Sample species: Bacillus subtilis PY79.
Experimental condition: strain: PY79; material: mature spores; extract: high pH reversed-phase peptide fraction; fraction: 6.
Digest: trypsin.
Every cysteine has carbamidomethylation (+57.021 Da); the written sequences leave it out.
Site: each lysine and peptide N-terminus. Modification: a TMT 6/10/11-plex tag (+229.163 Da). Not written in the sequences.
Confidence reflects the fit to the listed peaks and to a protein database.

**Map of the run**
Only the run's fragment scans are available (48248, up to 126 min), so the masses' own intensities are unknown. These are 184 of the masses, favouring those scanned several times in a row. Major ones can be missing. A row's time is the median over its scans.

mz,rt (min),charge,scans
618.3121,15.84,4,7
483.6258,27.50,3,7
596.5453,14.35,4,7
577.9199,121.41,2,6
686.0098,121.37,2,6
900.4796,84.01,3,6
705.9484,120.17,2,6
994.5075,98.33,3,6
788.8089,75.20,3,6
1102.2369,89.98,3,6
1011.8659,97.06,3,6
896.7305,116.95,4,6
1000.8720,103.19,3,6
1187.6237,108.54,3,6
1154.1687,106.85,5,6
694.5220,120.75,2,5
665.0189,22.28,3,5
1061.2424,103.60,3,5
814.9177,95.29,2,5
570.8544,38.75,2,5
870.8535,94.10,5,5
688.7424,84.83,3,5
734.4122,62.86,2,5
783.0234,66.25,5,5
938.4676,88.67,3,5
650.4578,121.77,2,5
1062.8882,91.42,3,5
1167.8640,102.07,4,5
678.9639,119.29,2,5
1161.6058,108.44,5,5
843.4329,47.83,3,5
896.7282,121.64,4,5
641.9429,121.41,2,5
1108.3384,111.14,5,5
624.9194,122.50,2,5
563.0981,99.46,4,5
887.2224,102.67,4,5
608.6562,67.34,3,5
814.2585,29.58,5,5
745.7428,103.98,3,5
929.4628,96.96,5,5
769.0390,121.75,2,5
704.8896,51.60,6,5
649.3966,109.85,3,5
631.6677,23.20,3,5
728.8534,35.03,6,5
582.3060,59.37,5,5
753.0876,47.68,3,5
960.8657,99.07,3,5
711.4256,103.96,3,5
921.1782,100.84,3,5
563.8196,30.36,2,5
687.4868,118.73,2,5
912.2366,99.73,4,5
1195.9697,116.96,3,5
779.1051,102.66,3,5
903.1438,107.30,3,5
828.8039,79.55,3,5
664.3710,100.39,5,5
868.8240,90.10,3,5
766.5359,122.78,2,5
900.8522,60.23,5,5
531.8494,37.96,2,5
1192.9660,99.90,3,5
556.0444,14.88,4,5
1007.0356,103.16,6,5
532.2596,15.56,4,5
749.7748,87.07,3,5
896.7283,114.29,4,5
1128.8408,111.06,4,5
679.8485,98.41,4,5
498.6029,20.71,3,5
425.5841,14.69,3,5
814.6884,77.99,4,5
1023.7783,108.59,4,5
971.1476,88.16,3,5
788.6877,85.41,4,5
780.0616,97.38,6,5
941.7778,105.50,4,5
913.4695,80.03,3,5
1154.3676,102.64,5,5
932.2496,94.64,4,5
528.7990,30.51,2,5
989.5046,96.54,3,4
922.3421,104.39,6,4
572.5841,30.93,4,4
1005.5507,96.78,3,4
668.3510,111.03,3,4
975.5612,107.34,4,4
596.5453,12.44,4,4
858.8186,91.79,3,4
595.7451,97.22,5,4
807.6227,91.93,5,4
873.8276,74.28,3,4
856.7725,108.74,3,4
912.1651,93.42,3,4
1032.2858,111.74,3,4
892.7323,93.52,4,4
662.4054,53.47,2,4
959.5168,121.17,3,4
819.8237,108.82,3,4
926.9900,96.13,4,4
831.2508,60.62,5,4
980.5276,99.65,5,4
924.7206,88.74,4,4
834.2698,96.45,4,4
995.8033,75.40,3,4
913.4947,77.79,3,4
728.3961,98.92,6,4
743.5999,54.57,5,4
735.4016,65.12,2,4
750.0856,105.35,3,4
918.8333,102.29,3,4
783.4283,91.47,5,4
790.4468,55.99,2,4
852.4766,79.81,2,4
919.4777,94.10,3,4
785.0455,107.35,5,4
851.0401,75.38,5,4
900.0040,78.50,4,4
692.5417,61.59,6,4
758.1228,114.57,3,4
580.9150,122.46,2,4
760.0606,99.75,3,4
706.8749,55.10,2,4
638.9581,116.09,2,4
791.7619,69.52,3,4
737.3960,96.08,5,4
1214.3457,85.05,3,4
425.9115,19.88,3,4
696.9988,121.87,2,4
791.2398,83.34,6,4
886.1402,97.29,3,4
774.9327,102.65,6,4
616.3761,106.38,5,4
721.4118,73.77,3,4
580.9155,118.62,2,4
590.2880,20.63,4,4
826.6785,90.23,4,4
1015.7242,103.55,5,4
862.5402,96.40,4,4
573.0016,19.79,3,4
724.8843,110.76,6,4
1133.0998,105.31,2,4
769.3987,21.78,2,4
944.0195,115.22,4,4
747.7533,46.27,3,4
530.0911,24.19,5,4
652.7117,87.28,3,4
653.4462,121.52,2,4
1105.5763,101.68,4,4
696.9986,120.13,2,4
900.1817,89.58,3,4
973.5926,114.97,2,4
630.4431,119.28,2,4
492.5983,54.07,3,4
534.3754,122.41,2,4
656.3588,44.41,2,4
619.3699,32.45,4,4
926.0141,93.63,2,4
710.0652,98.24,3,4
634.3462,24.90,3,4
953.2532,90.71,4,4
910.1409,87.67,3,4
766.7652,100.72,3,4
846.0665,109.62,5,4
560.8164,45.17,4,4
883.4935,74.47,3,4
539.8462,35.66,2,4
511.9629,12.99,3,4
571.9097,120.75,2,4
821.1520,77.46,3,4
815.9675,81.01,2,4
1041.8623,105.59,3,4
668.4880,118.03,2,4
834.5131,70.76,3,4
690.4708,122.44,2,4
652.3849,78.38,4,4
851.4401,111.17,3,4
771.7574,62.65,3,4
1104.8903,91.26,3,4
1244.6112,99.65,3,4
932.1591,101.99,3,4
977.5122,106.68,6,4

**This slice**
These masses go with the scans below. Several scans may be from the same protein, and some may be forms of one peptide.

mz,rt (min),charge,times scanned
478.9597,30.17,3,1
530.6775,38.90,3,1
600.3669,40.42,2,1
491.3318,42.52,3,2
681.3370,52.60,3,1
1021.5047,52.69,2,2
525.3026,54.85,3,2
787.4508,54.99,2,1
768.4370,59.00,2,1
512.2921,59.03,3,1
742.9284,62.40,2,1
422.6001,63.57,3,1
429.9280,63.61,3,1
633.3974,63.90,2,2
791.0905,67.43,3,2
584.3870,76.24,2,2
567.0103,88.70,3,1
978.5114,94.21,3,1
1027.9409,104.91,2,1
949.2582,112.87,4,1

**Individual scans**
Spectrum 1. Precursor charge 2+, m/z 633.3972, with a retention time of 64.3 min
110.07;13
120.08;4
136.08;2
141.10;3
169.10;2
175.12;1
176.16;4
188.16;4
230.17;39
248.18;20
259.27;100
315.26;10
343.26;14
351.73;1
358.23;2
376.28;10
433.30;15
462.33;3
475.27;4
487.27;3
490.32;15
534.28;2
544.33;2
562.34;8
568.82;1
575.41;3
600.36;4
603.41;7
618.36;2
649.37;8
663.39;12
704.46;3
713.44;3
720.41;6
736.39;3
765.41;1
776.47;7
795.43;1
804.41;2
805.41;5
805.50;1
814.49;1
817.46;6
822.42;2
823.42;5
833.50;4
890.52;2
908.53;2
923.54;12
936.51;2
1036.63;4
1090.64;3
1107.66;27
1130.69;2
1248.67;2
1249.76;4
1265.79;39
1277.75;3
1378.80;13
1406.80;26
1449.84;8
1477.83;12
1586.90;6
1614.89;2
Identified fragments:
y1 376.28
y2 433.30
y3 562.34
y4 663.39
y5 776.47
y6 923.54
b1 343.26
b2 490.32
b3 603.41
b4 704.46
b5 833.50
b6 890.52
y3-18 544.33
a1 315.26
a2 462.33
a3 575.41
a5 805.50
precursor 1265.79
imm(F) 120.08
tag ion 230.17
ID: LFITEGK
Chance of being right: 99%
Could also be: none in contention
From: Ribokinase (rbsK, P36945)

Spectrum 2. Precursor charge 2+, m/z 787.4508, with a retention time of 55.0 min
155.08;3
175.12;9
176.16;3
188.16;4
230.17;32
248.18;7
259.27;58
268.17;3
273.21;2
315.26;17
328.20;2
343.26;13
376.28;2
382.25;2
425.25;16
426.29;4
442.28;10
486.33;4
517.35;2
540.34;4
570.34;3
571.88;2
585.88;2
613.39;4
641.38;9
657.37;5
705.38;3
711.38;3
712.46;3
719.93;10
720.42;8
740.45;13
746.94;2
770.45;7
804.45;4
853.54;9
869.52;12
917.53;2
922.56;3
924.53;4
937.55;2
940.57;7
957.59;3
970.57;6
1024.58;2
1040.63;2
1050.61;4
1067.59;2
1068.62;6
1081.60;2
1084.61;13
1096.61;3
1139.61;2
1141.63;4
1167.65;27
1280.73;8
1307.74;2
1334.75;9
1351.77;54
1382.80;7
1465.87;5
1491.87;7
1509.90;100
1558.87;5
Identified fragments:
y1 175.12
y4 442.28
y5 570.34
y6 657.37
y7 770.45
y8 869.52
y9 970.57
y10 1084.61
b1 343.26
b4 705.38
b5 804.45
b6 917.53
y3-17 328.20
y4-17 425.25
y10-17 1067.59
y11-64 1167.65
b2-64 426.29
b3-64 540.34
b4-64 641.38
b5-64 740.45
b6-64 853.54
b7-64 940.57
b8-64 1068.62
a1 315.26
int. PGI 268.17
tag ion 230.17
ID: LM(+15.99)NTVLSQPGIR
Chance of being right: 99%
Could also be: none in contention
From: Uncharacterized protein YqgO (yqgO, P54492)

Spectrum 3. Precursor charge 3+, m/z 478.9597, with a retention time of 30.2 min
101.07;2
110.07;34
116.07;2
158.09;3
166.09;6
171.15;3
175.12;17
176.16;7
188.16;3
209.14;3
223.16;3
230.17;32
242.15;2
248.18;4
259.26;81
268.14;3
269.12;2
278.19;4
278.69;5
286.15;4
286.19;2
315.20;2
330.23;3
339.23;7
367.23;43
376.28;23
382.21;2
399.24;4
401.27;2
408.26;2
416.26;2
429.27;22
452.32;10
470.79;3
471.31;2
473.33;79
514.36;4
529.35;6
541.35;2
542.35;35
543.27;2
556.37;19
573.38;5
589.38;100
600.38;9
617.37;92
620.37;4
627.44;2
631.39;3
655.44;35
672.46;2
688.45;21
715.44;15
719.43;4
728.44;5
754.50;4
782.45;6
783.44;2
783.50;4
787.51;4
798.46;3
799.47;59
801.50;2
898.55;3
Identified fragments:
y1 376.28
y2 473.33
y3 620.37
y4 719.43
b1 367.23
b3 617.37
b5(2+) 408.26
y3-64 556.37
y4-64 655.44
y5-64 754.50
b6-64 898.55
a1 339.23
a2 452.32
a3 589.38
imm(H) 110.07
tag ion 230.17
ID: HIHVVM(+15.99)PK
Chance of being right: 99%
Could also be: none in contention
From: Diacylglycerol kinase (dagK, O31502)

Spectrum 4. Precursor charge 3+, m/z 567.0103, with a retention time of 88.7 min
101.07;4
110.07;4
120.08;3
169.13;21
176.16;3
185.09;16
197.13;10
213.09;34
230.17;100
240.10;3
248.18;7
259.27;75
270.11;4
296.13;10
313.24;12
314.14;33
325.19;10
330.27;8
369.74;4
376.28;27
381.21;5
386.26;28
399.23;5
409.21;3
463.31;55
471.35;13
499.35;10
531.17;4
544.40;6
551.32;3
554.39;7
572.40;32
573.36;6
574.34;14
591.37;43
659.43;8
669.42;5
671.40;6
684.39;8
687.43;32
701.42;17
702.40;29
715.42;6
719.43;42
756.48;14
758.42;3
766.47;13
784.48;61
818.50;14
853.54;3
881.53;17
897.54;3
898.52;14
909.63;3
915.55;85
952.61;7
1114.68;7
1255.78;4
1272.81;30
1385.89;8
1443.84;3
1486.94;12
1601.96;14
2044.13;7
Identified fragments: none
ID: unassigned

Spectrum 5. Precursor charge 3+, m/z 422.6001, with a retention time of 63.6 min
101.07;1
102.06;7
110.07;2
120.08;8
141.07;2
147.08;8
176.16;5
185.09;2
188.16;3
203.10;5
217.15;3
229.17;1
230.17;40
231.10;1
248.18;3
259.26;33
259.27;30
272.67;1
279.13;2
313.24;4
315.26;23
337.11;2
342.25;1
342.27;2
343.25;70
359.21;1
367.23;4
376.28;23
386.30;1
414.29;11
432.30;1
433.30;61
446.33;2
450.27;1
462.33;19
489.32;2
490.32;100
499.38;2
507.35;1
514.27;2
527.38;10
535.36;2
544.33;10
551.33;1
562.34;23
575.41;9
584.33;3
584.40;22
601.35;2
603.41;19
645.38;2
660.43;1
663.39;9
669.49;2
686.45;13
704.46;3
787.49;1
The same neutral mass as scan 1, at another charge. Recurring here: scan 1's b1, b2, b3, b4, y1, y2, y3 and y4.
Identified fragments:
y1 376.28
y2 433.30
y2(2+) 217.15
y3 562.34
y4 663.39
b1 343.25
b2 490.32
b3 603.41
b4 704.46
y3-18 544.33
y3-18(2+) 272.67
y4-18 645.38
b4-18 686.45
a1 315.26
a2 462.33
a3 575.41
int. TE-28 203.10
int. TE 231.10
imm(E) 102.06
imm(F) 120.08
tag ion 230.17
ID: LFITEGK
Chance of being right: 99%
Could also be: none in contention
From: Ribokinase (rbsK, P36945)

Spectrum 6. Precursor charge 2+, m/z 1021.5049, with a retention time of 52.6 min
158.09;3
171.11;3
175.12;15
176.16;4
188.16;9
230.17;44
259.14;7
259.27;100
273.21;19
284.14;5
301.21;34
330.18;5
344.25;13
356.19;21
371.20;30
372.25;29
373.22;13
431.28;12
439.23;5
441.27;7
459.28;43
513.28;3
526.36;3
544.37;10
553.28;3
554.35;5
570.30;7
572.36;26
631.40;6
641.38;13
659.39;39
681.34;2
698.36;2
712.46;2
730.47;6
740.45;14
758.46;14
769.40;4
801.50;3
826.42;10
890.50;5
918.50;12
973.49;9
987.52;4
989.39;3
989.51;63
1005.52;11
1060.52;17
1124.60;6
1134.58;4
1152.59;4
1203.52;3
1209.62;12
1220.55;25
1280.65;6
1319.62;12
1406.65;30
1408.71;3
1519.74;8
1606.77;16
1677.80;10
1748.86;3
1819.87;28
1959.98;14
Identified fragments:
y1 175.12
y3 373.22
b1 301.21
b2 372.25
b3 459.28
b4 572.36
b5 659.39
b6 758.46
b7 918.50
b8 1005.52
b9 1152.59
b10 1209.62
b11 1280.65
b12 1408.71
y1-17 158.09
y2-17 259.14
y3-17 356.19
y5-64 513.28
y6-64 570.30
y7-64 698.36
y8-64 769.40
y9-64 826.42
y10-64 973.49
y11-64 1060.52
y12-64 1220.55
y13-64 1319.62
y14-64 1406.65
y15-64 1519.74
y16-64 1606.77
y17-64 1677.80
b3-18 441.27
b4-18 554.35
b5-18 641.38
b6-18 740.45
b8-18 987.52
b9-18 1134.58
a1 273.21
a2 344.25
a3 431.28
a4 544.37
a5 631.40
a6 730.47
a7 890.50
a9 1124.60
precursor-64(2+) 989.51
tag ion 230.17
ID: AASLSVCSFGAQGGM(+15.99)PTR
Chance of being right: 99%
Could also be: none in contention
From: Ribokinase (rbsK, P36945)

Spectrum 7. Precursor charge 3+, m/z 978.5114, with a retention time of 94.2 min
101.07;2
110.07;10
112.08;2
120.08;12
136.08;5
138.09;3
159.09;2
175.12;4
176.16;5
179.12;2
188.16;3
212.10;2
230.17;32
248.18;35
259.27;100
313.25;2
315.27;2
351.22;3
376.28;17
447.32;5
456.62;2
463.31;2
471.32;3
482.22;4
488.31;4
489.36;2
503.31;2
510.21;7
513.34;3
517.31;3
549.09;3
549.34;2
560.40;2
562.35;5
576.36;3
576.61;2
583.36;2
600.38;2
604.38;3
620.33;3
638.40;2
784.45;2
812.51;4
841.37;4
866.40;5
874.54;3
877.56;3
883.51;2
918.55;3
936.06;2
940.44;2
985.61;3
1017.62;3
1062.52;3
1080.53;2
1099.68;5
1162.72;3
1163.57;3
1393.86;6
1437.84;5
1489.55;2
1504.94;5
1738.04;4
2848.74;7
Identified fragments: none
ID: not identified

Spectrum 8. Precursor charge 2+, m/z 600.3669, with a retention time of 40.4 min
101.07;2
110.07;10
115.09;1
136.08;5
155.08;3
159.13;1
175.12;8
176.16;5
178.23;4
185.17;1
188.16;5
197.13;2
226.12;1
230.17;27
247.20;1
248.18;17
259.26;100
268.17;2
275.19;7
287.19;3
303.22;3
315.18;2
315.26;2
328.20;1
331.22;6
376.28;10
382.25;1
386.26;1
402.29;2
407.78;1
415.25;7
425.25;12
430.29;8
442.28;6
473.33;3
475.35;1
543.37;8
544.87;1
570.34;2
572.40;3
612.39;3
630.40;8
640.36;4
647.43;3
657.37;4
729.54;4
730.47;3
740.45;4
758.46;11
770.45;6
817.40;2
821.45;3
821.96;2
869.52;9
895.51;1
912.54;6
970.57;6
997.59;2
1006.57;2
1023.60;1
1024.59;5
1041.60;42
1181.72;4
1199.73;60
Compared with scan 2, this peptide measures about 374.17 Da lighter. Shared peaks include that scan's y1, y4, y5, y6, y7 and y8. Moved by the same mass: that scan's b4 to 331.22 (b1 here), b5 to 430.29 (b2 here), b6 to 543.37 (b3 here).
Identified fragments:
y1 175.12
y4 442.28
y5 570.34
y6 657.37
y7 770.45
y8 869.52
b1 331.22
b2 430.29
b3 543.37
b4 630.40
b5 758.46
b7 912.54
y3-17 328.20
y4-17 425.25
b4-18 612.39
b5-18 740.45
b7-17 895.51
a1 303.22
a2 402.29
a5 730.47
precursor 1199.73
int. PGI 268.17
imm(Q) 101.07
tag ion 230.17
ID: TVLSQPGIR
Chance of being right: 99%
Could also be: none in contention
From: Uncharacterized protein YqgO (yqgO, P54492)

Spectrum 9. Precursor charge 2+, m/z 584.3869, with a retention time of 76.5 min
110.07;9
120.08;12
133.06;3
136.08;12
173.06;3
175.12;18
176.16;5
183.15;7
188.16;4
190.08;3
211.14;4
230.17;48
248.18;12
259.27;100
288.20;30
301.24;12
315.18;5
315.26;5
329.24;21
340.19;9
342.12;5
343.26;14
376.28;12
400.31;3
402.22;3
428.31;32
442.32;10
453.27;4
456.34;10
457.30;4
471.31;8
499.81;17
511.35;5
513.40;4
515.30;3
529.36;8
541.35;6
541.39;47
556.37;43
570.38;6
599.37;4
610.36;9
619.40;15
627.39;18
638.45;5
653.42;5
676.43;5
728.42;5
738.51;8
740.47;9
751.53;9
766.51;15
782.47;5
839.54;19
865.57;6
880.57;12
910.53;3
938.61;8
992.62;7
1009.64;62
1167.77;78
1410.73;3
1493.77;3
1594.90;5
Identified fragments:
y1 175.12
y2 288.20
y5 627.39
y6 740.47
y7 839.54
b1 329.24
b2 428.31
b3 541.39
b4 638.45
b5 751.53
b6 880.57
y5-17 610.36
a1 301.24
a2 400.31
a3 513.40
precursor 1167.77
int. PIE 340.19
int. IPIE 453.27
tag ion 230.17
ID: VVIPIELR
Chance of being right: 99%
Could also be: none in contention
From: Transition state regulatory protein AbrB (abrB, P08874)

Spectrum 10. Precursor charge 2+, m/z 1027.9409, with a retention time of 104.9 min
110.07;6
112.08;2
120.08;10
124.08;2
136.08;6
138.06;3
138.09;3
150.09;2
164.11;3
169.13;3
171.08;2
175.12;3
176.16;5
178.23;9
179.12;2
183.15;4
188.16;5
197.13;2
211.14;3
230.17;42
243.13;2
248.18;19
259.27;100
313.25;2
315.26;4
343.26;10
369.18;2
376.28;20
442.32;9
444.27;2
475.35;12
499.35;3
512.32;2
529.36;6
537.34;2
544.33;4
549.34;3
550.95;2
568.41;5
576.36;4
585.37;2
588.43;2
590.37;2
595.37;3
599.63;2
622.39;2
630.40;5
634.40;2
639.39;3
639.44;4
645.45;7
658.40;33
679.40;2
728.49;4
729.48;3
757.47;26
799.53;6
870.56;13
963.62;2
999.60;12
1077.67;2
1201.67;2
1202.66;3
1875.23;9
Identified fragments: none
ID: no reliable match

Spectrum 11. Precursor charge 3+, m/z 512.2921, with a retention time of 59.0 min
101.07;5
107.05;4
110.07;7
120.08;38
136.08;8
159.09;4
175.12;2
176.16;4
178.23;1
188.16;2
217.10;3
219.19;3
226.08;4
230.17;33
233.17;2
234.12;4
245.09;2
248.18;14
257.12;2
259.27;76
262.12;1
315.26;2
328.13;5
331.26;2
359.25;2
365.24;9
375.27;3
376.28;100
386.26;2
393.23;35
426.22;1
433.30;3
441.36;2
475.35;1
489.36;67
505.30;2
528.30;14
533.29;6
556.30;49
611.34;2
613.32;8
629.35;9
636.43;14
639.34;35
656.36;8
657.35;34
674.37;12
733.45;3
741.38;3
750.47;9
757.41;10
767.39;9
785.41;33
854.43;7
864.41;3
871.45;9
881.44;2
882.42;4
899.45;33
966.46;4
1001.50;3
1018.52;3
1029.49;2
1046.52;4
Identified fragments:
y1 376.28
y2 489.36
y3 636.43
y4 750.47
b1 393.23
b2 556.30
b3 657.35
b4 785.41
b5 899.45
b6 1046.52
y1-17 359.25
y4-17 733.45
b3-18 639.34
b4-18 767.39
b5-18 881.44
b5-17 882.42
b6-17 1029.49
a1 365.24
a2 528.30
a3 629.35
a4 757.41
a5 871.45
a6 1018.52
int. NF-28 234.12
int. NF 262.12
imm(Q) 101.07
imm(F) 120.08
imm(Y) 136.08
tag ion 230.17
ID: YYTQNFIK
Chance of being right: 99%
Could also be: none in contention
From: Uncharacterized membrane protein YlbC (ylbC, O34586)

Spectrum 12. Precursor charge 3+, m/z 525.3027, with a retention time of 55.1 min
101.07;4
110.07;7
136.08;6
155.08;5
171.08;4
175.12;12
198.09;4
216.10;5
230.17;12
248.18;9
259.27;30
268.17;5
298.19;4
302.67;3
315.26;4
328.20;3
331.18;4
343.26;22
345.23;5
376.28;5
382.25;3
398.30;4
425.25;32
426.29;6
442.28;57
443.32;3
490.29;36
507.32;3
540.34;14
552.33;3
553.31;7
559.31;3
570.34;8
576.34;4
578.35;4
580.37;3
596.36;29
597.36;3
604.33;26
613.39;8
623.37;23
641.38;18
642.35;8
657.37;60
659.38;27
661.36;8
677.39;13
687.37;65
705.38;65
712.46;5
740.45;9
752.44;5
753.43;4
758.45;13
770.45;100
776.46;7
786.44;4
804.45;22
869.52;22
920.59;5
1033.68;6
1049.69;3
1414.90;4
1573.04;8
The same neutral mass as scan 2, at another charge and at about the same time. The peaks in common include that scan's b4, b5, y1, y4, y5, y6, y7 and y8.
Identified fragments:
y1 175.12
y3 345.23
y4 442.28
y5 570.34
y6 657.37
y7 770.45
y8 869.52
b1 343.26
b2 490.29
b3 604.33
b4 705.38
b5 804.45
y3-17 328.20
y4-17 425.25
y5-17 553.31
y7-18 752.44
y7-17 753.43
b2-64 426.29
b3-64 540.34
b4-64 641.38
b4-18 687.37
b5-64 740.45
b5-18 786.44
a1 315.26
a3 576.34
a4 677.39
a5 776.46
int. PG 155.08
int. NT-18 198.09
int. NT 216.10
int. PGI 268.17
imm(Q) 101.07
tag ion 230.17
ID: LM(+15.99)NTVLSQPGIR
Chance of being right: 99%
Could also be: none in contention
From: Uncharacterized protein YqgO (yqgO, P54492)

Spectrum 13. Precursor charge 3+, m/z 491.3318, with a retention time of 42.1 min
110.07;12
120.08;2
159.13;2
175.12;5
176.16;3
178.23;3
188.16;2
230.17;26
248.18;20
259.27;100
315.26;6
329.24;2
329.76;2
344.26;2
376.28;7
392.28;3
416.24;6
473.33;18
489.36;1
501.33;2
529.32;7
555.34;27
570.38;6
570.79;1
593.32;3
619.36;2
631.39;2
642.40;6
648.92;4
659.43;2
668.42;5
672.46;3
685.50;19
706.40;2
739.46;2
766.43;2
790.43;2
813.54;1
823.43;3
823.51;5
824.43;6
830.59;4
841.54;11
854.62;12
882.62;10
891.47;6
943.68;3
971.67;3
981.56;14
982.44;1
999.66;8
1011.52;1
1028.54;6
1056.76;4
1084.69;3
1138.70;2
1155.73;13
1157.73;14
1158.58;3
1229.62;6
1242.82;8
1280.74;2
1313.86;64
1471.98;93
Identified fragments:
y1 376.28
y2 473.33
y3 830.59
y4 943.68
y5 1056.76
b2 416.24
b3 529.32
b4 642.40
b5 999.66
a3 501.33
a5 971.67
precursor 1471.98
tag ion 230.17
ID: GELIKPK
Chance of being right: 45%
Could also be: GEIIKPK [45%]
The I/L forms fit the peaks equally well.
From: Uncharacterized membrane protein YlbC (ylbC, O34586) (or a close relative)

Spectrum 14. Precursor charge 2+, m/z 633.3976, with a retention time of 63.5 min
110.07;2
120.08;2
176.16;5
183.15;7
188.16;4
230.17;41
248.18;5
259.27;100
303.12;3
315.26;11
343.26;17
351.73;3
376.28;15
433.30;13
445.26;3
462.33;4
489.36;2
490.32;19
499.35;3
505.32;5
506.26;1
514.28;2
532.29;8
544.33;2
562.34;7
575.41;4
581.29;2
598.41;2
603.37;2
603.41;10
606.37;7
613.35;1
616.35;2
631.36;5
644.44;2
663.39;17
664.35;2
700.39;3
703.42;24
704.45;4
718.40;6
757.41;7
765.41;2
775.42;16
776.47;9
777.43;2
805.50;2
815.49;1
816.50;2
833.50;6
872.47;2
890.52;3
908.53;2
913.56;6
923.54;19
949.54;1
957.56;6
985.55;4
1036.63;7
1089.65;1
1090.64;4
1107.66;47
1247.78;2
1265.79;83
Same precursor as scan 1. Shared peaks include scan 1's b5, b6, y1, y2, y3, y4, y5 and y6.
Identified fragments:
y1 376.28
y2 433.30
y3 562.34
y4 663.39
y5 776.47
y6 923.54
b1 343.26
b2 490.32
b3 603.41
b4 704.45
b5 833.50
b6 890.52
y3-18 544.33
b5-18 815.49
a1 315.26
a2 462.33
a3 575.41
a5 805.50
precursor 1265.79
imm(F) 120.08
tag ion 230.17
ID: LFITEGK
Chance of being right: 99%
Could also be: none in contention
From: Ribokinase (rbsK, P36945)

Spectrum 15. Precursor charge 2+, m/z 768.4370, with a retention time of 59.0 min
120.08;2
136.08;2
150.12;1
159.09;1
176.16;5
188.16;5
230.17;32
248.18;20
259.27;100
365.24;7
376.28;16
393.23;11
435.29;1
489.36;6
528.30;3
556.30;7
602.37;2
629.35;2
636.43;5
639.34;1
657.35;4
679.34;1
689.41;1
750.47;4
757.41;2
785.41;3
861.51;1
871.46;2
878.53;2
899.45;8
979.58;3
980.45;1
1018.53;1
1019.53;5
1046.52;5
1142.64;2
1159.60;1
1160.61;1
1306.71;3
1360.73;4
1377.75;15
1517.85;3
Identified fragments:
y1 376.28
y2 489.36
y3 636.43
y4 750.47
y5 878.53
y6 979.58
y7 1142.64
b1 393.23
b2 556.30
b3 657.35
b4 785.41
b5 899.45
b6 1046.52
b7 1159.60
y5-17 861.51
b3-18 639.34
a1 365.24
a2 528.30
a3 629.35
a4 757.41
a5 871.46
a6 1018.53
imm(F) 120.08
imm(Y) 136.08
tag ion 230.17
a6 M+1 1019.53
b7 M+1 1160.61
ID: YYTQNFIK isolated at M+1
Chance of being right: 99%
Could also be: none in contention
From: Uncharacterized membrane protein YlbC (ylbC, O34586)

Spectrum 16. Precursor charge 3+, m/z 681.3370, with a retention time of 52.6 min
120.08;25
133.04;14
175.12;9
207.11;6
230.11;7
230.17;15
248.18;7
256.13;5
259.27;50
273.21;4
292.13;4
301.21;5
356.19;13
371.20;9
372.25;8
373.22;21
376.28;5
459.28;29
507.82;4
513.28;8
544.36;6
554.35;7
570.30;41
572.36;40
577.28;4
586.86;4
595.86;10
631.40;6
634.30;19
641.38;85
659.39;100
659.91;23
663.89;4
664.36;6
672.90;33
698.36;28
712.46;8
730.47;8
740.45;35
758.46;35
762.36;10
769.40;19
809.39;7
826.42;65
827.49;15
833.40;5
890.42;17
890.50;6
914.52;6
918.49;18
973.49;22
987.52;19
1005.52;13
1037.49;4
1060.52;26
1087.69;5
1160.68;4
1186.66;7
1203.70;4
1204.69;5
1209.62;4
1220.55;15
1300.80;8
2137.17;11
The same neutral mass as scan 6, in a different charge state and at about the same time. Recurring here: that scan's b4, b5, b6, b7, b8, b10, y1 and y3.
Identified fragments:
y1 175.12
y3 373.22
y5 577.28
y6 634.30
y7 762.36
y8 833.40
y9 890.42
y10 1037.49
b1 301.21
b2 372.25
b3 459.28
b4 572.36
b5 659.39
b6 758.46
b7 918.49
b8 1005.52
b10 1209.62
y3-17 356.19
y5-64 513.28
y6-64 570.30
y7-64 698.36
y8-64 769.40
y9-64 826.42
y10-64 973.49
y11-64 1060.52
y12-64 1220.55
b4-18 554.35
b5-18 641.38
b6-18 740.45
b8-18 987.52
a1 273.21
a5 631.40
a6 730.47
a7 890.50
int. SFG 292.13
imm(F) 120.08
imm(C(cam)) 133.04
tag ion 230.17
ID: AASLSVCSFGAQGGM(+15.99)PTR
Chance of being right: 99%
Could also be: none in contention
From: Ribokinase (rbsK, P36945)

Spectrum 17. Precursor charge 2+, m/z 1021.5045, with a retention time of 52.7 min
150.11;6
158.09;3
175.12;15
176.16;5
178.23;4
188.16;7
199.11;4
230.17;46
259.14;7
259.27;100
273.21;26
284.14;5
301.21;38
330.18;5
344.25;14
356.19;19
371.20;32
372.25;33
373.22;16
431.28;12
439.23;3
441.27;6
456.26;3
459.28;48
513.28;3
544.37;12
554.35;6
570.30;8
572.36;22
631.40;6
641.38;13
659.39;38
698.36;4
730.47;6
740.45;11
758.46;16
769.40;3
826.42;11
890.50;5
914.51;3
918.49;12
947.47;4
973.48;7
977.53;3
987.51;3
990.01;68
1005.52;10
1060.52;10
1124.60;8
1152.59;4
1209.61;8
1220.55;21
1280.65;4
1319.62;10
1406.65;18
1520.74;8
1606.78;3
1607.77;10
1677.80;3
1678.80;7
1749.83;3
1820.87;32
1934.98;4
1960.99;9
Same precursor as scan 6 and at about the same time. Shared peaks include that scan's b6, b7, b8, b9, b10, b11, y1 and y3.
Identified fragments:
y1 175.12
y3 373.22
b1 301.21
b2 372.25
b3 459.28
b4 572.36
b5 659.39
b6 758.46
b7 918.49
b8 1005.52
b9 1152.59
b10 1209.61
b11 1280.65
y1-17 158.09
y2-17 259.14
y3-17 356.19
y4-64 456.26
y5-64 513.28
y6-64 570.30
y7-64 698.36
y8-64 769.40
y9-64 826.42
y10-64 973.48
y11-64 1060.52
y12-64 1220.55
y13-64 1319.62
y14-64 1406.65
y16-64 1606.78
y17-64 1677.80
b3-18 441.27
b4-18 554.35
b5-18 641.38
b6-18 740.45
b8-18 987.51
b16-17 1749.83
a1 273.21
a2 344.25
a3 431.28
a4 544.37
a5 631.40
a6 730.47
a7 890.50
a8 977.53
a9 1124.60
int. PT 199.11
tag ion 230.17
ID: AASLSVCSFGAQGGM(+15.99)PTR
Chance of being right: 99%
Could also be: none in contention
From: Ribokinase (rbsK, P36945)

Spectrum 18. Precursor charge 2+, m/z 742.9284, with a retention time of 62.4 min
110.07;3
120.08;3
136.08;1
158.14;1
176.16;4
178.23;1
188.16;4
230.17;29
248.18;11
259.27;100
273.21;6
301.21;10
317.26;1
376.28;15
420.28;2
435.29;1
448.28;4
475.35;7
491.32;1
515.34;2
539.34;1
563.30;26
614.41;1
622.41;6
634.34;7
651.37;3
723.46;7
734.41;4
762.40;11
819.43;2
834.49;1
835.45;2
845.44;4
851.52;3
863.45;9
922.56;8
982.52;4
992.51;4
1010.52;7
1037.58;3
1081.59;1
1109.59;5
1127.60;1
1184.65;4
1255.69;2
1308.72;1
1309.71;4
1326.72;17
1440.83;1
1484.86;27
Identified fragments:
y1 376.28
y2 475.35
y3 622.41
y4 723.46
y5 851.52
y6 922.56
y7 1037.58
y8 1184.65
b1 301.21
b2 448.28
b3 563.30
b4 634.34
b5 762.40
b6 863.45
b7 1010.52
b8 1109.59
y5-17 834.49
b6-18 845.44
b7-18 992.51
a1 273.21
a2 420.28
a5 734.41
a6 835.45
a7 982.52
a8 1081.59
precursor 1484.86
imm(F) 120.08
tag ion 230.17
ID: AFDAQTFVK
Chance of being right: 99%
Could also be: none in contention
From: Uncharacterized membrane protein YlbC (ylbC, O34586)

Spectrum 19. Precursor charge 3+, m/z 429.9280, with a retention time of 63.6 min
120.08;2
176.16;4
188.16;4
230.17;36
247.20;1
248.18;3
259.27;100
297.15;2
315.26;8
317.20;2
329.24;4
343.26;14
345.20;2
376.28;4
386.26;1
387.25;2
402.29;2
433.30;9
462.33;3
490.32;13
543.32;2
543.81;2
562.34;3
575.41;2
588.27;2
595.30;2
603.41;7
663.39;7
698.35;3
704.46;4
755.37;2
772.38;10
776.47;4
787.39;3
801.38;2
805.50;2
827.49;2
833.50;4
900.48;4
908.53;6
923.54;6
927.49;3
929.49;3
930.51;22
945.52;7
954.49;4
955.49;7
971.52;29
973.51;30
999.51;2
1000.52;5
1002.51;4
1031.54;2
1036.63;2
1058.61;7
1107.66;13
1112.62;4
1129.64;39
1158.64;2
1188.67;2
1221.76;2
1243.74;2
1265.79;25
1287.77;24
Identified fragments:
y1 376.28
y2 433.30
y6 945.52
b1 343.26
b2 490.32
b3 603.41
b4 704.46
a1 315.26
a2 462.33
a3 575.41
precursor 1287.77
imm(F) 120.08
tag ion 230.17
ID: LFITEGK with a sodium ion in place of a proton (+21.982 Da); the site is not settled
Chance of being right: 40%
Could also be: none in contention
From: Ribokinase (rbsK, P36945), if the peptide is right

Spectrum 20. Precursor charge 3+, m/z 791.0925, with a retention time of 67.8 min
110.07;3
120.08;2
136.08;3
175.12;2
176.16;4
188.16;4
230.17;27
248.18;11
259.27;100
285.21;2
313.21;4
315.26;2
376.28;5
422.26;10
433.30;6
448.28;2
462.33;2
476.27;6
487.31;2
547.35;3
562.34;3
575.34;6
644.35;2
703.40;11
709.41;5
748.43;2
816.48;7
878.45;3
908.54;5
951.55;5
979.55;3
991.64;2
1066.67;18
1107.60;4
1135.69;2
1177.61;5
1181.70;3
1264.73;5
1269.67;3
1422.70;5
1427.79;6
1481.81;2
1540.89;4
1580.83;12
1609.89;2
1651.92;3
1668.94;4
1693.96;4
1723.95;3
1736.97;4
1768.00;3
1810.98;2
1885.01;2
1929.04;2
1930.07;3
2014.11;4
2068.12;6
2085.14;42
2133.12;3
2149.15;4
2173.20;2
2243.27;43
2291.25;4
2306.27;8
Identified fragments:
y1 376.28
y2 433.30
y3 562.34
y4 709.41
y5 1066.67
y6 1181.70
y7-64 1264.73
y8-64 1427.79
y9-64 1540.89
y10-64 1668.94
y11-64 1768.00
b2-64 476.27
b3-64 575.34
b4-64 703.40
b5-64 816.48
b6-64 979.55
imm(F) 120.08
imm(Y) 136.08
tag ion 230.17
ID: M(+15.99)YVQLYM(+15.99)DKFEGK
Chance of being right: 90%
Could also be: none in contention
From: Uncharacterized membrane protein YlbC (ylbC, O34586)

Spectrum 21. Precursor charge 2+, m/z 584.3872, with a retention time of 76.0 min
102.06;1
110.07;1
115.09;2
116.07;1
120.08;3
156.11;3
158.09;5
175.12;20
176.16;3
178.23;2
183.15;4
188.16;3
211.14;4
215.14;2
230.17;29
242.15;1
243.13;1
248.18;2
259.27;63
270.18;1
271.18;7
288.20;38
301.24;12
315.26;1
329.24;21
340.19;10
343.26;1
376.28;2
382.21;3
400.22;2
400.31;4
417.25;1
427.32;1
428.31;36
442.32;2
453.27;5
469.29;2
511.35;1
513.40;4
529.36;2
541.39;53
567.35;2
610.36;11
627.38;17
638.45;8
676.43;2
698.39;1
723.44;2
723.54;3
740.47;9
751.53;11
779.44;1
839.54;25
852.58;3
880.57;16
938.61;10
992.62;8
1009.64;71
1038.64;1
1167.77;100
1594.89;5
The same precursor as scan 9. The peaks in common include scan 9's b4, b5, b6, y1, y2, y5, y6 and y7.
Identified fragments:
y1 175.12
y2 288.20
y3 417.25
y5 627.38
y6 740.47
y7 839.54
b1 329.24
b2 428.31
b3 541.39
b4 638.45
b5 751.53
b6 880.57
y1-17 158.09
y2-17 271.18
y3-17 400.22
y5-17 610.36
y6-17 723.44
a1 301.24
a2 400.31
a3 513.40
a5 723.54
a6 852.58
precursor 1167.77
int. IP-28 183.15
int. IP 211.14
int. IE-28 215.14
int. IE 243.13
int. PIE 340.19
int. IPIE 453.27
imm(E) 102.06
tag ion 230.17
ID: VVIPIELR
Chance of being right: 99%
Could also be: none in contention
From: Transition state regulatory protein AbrB (abrB, P08874)

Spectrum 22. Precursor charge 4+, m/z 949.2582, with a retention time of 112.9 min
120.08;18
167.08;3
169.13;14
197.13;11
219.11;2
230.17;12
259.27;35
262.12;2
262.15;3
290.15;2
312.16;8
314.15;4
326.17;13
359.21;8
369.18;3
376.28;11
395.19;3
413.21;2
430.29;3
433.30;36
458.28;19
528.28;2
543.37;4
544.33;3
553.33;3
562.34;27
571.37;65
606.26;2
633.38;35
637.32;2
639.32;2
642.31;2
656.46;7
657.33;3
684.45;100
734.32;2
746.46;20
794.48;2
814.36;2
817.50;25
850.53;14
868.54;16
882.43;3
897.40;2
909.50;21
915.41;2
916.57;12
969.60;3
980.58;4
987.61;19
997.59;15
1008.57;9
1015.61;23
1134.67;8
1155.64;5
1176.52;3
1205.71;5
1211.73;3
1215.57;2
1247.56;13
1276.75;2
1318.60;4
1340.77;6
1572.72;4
Identified fragments:
y1 376.28
y2 433.30
y3 562.34
y4 633.38
y5 746.46
y6 817.50
y7 916.57
y8 987.61
y9 1134.67
y10 1205.71
y11 1276.75
b1 359.21
b2 458.28
b3 571.37
b4 684.45
b6 868.54
b7 1015.61
b9 1211.73
b10 1340.77
y3-18 544.33
y8-18 969.60
b6-18 850.53
b7-18 997.59
a2 430.29
a3 543.37
a4 656.46
int. PV-28 169.13
int. PV 197.13
int. AF 219.11
int. FN 262.12
int. AAF 290.15
int. PVD 312.16
int. PVE 326.17
int. PVDT 413.21
int. PSFPV 528.28
int. PVEPVD 637.32
int. PSFPVE 657.33
imm(F) 120.08
tag ion 230.17
ID: EVLIPSFPVEPVDTTGAGDTFNAAFAVALAEGK isolated at M+2
Chance of being right: 65%
Could also be: EVLIPSFPVEPVDTTGAGDTFN(+0.98)AAFAVALAEGK isolated at M+1 [30%]
Either deamidation, or the instrument picked a heavier isotope.
From: Ribokinase (rbsK, P36945)

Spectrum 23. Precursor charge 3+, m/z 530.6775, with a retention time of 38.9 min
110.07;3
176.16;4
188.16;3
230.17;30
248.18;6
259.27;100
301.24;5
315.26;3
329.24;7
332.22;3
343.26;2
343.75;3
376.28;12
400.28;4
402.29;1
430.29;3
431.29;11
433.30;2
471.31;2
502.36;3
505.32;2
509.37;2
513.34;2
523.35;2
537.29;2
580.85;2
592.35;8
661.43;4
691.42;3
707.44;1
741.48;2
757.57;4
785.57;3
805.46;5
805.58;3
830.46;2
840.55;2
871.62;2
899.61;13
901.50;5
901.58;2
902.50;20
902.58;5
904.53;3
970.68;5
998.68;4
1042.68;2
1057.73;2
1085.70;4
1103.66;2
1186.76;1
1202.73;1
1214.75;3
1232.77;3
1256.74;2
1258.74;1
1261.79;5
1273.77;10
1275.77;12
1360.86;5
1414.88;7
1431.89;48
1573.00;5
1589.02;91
Identified fragments:
y1 376.28
y2 505.32
y3 592.35
y4 691.42
y5 805.46
y6 904.53
y7 1261.79
b1 329.24
b2(2+) 343.75
b3 785.57
b4 899.61
b5 998.68
b6 1085.70
b7 1214.75
a1 301.24
a3 757.57
a4 871.62
a5 970.68
a7 1186.76
tag ion 230.17
ID: VKVNVSEK
Chance of being right: 99%
Could also be: none in contention
From: Diacylglycerol kinase (dagK, O31502)

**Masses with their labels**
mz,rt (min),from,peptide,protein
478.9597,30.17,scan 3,HIHVVM(+15.99)PK,dagK
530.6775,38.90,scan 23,VKVNVSEK,dagK
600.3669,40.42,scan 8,TVLSQPGIR,yqgO
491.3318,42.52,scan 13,GELIKPK (I or L uncertain),ylbC (or a close relative)
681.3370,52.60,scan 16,AASLSVCSFGAQGGM(+15.99)PTR,rbsK
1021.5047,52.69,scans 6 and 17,AASLSVCSFGAQGGM(+15.99)PTR,rbsK
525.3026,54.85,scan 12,LM(+15.99)NTVLSQPGIR,yqgO
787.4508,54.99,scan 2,LM(+15.99)NTVLSQPGIR,yqgO
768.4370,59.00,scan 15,YYTQNFIK isolated at M+1,ylbC
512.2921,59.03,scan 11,YYTQNFIK,ylbC
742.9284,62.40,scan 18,AFDAQTFVK,ylbC
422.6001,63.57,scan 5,LFITEGK,rbsK
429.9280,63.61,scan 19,"LFITEGK, carrying a sodium ion in place of a proton (+21.982 Da) at an undetermined site (only a guess)","rbsK, if the peptide is right"
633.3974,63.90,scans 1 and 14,LFITEGK,rbsK
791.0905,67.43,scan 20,M(+15.99)YVQLYM(+15.99)DKFEGK,ylbC
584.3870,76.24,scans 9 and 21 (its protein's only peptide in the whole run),VVIPIELR,abrB (rests on one peptide)
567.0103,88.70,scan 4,no label,-
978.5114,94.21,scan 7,no label,-
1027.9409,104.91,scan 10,no label,-
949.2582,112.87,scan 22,EVLIPSFPVEPVDTTGAGDTFNAAFAVALAEGK isolated at M+2 (uncertain),rbsK

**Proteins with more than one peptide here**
- Scans 1, 5, 6, 14, 16, 17 and 22: 3 peptides of Ribokinase (rbsK, P36945). These scans cover residues 207-213, 224-256 and 268-285 of its 293 residues. Scan 19 may belong here too.
- Scans 2, 8 and 12: 2 peptides of Uncharacterized protein YqgO (yqgO, P54492). These scans cover residues 24-35 of its 57 residues.
- Scans 3 and 23: 2 peptides of Diacylglycerol kinase (dagK, O31502). These scans cover residues 258-265 and 288-295 of its 303 residues.
- Scans 11, 13, 15, 18 and 20: 4 peptides of Uncharacterized membrane protein YlbC (ylbC, O34586). These scans cover residues 170-182, 188-196, 206-212 and 337-344 of its 346 residues. 1 of the peptides could also come from a close relative.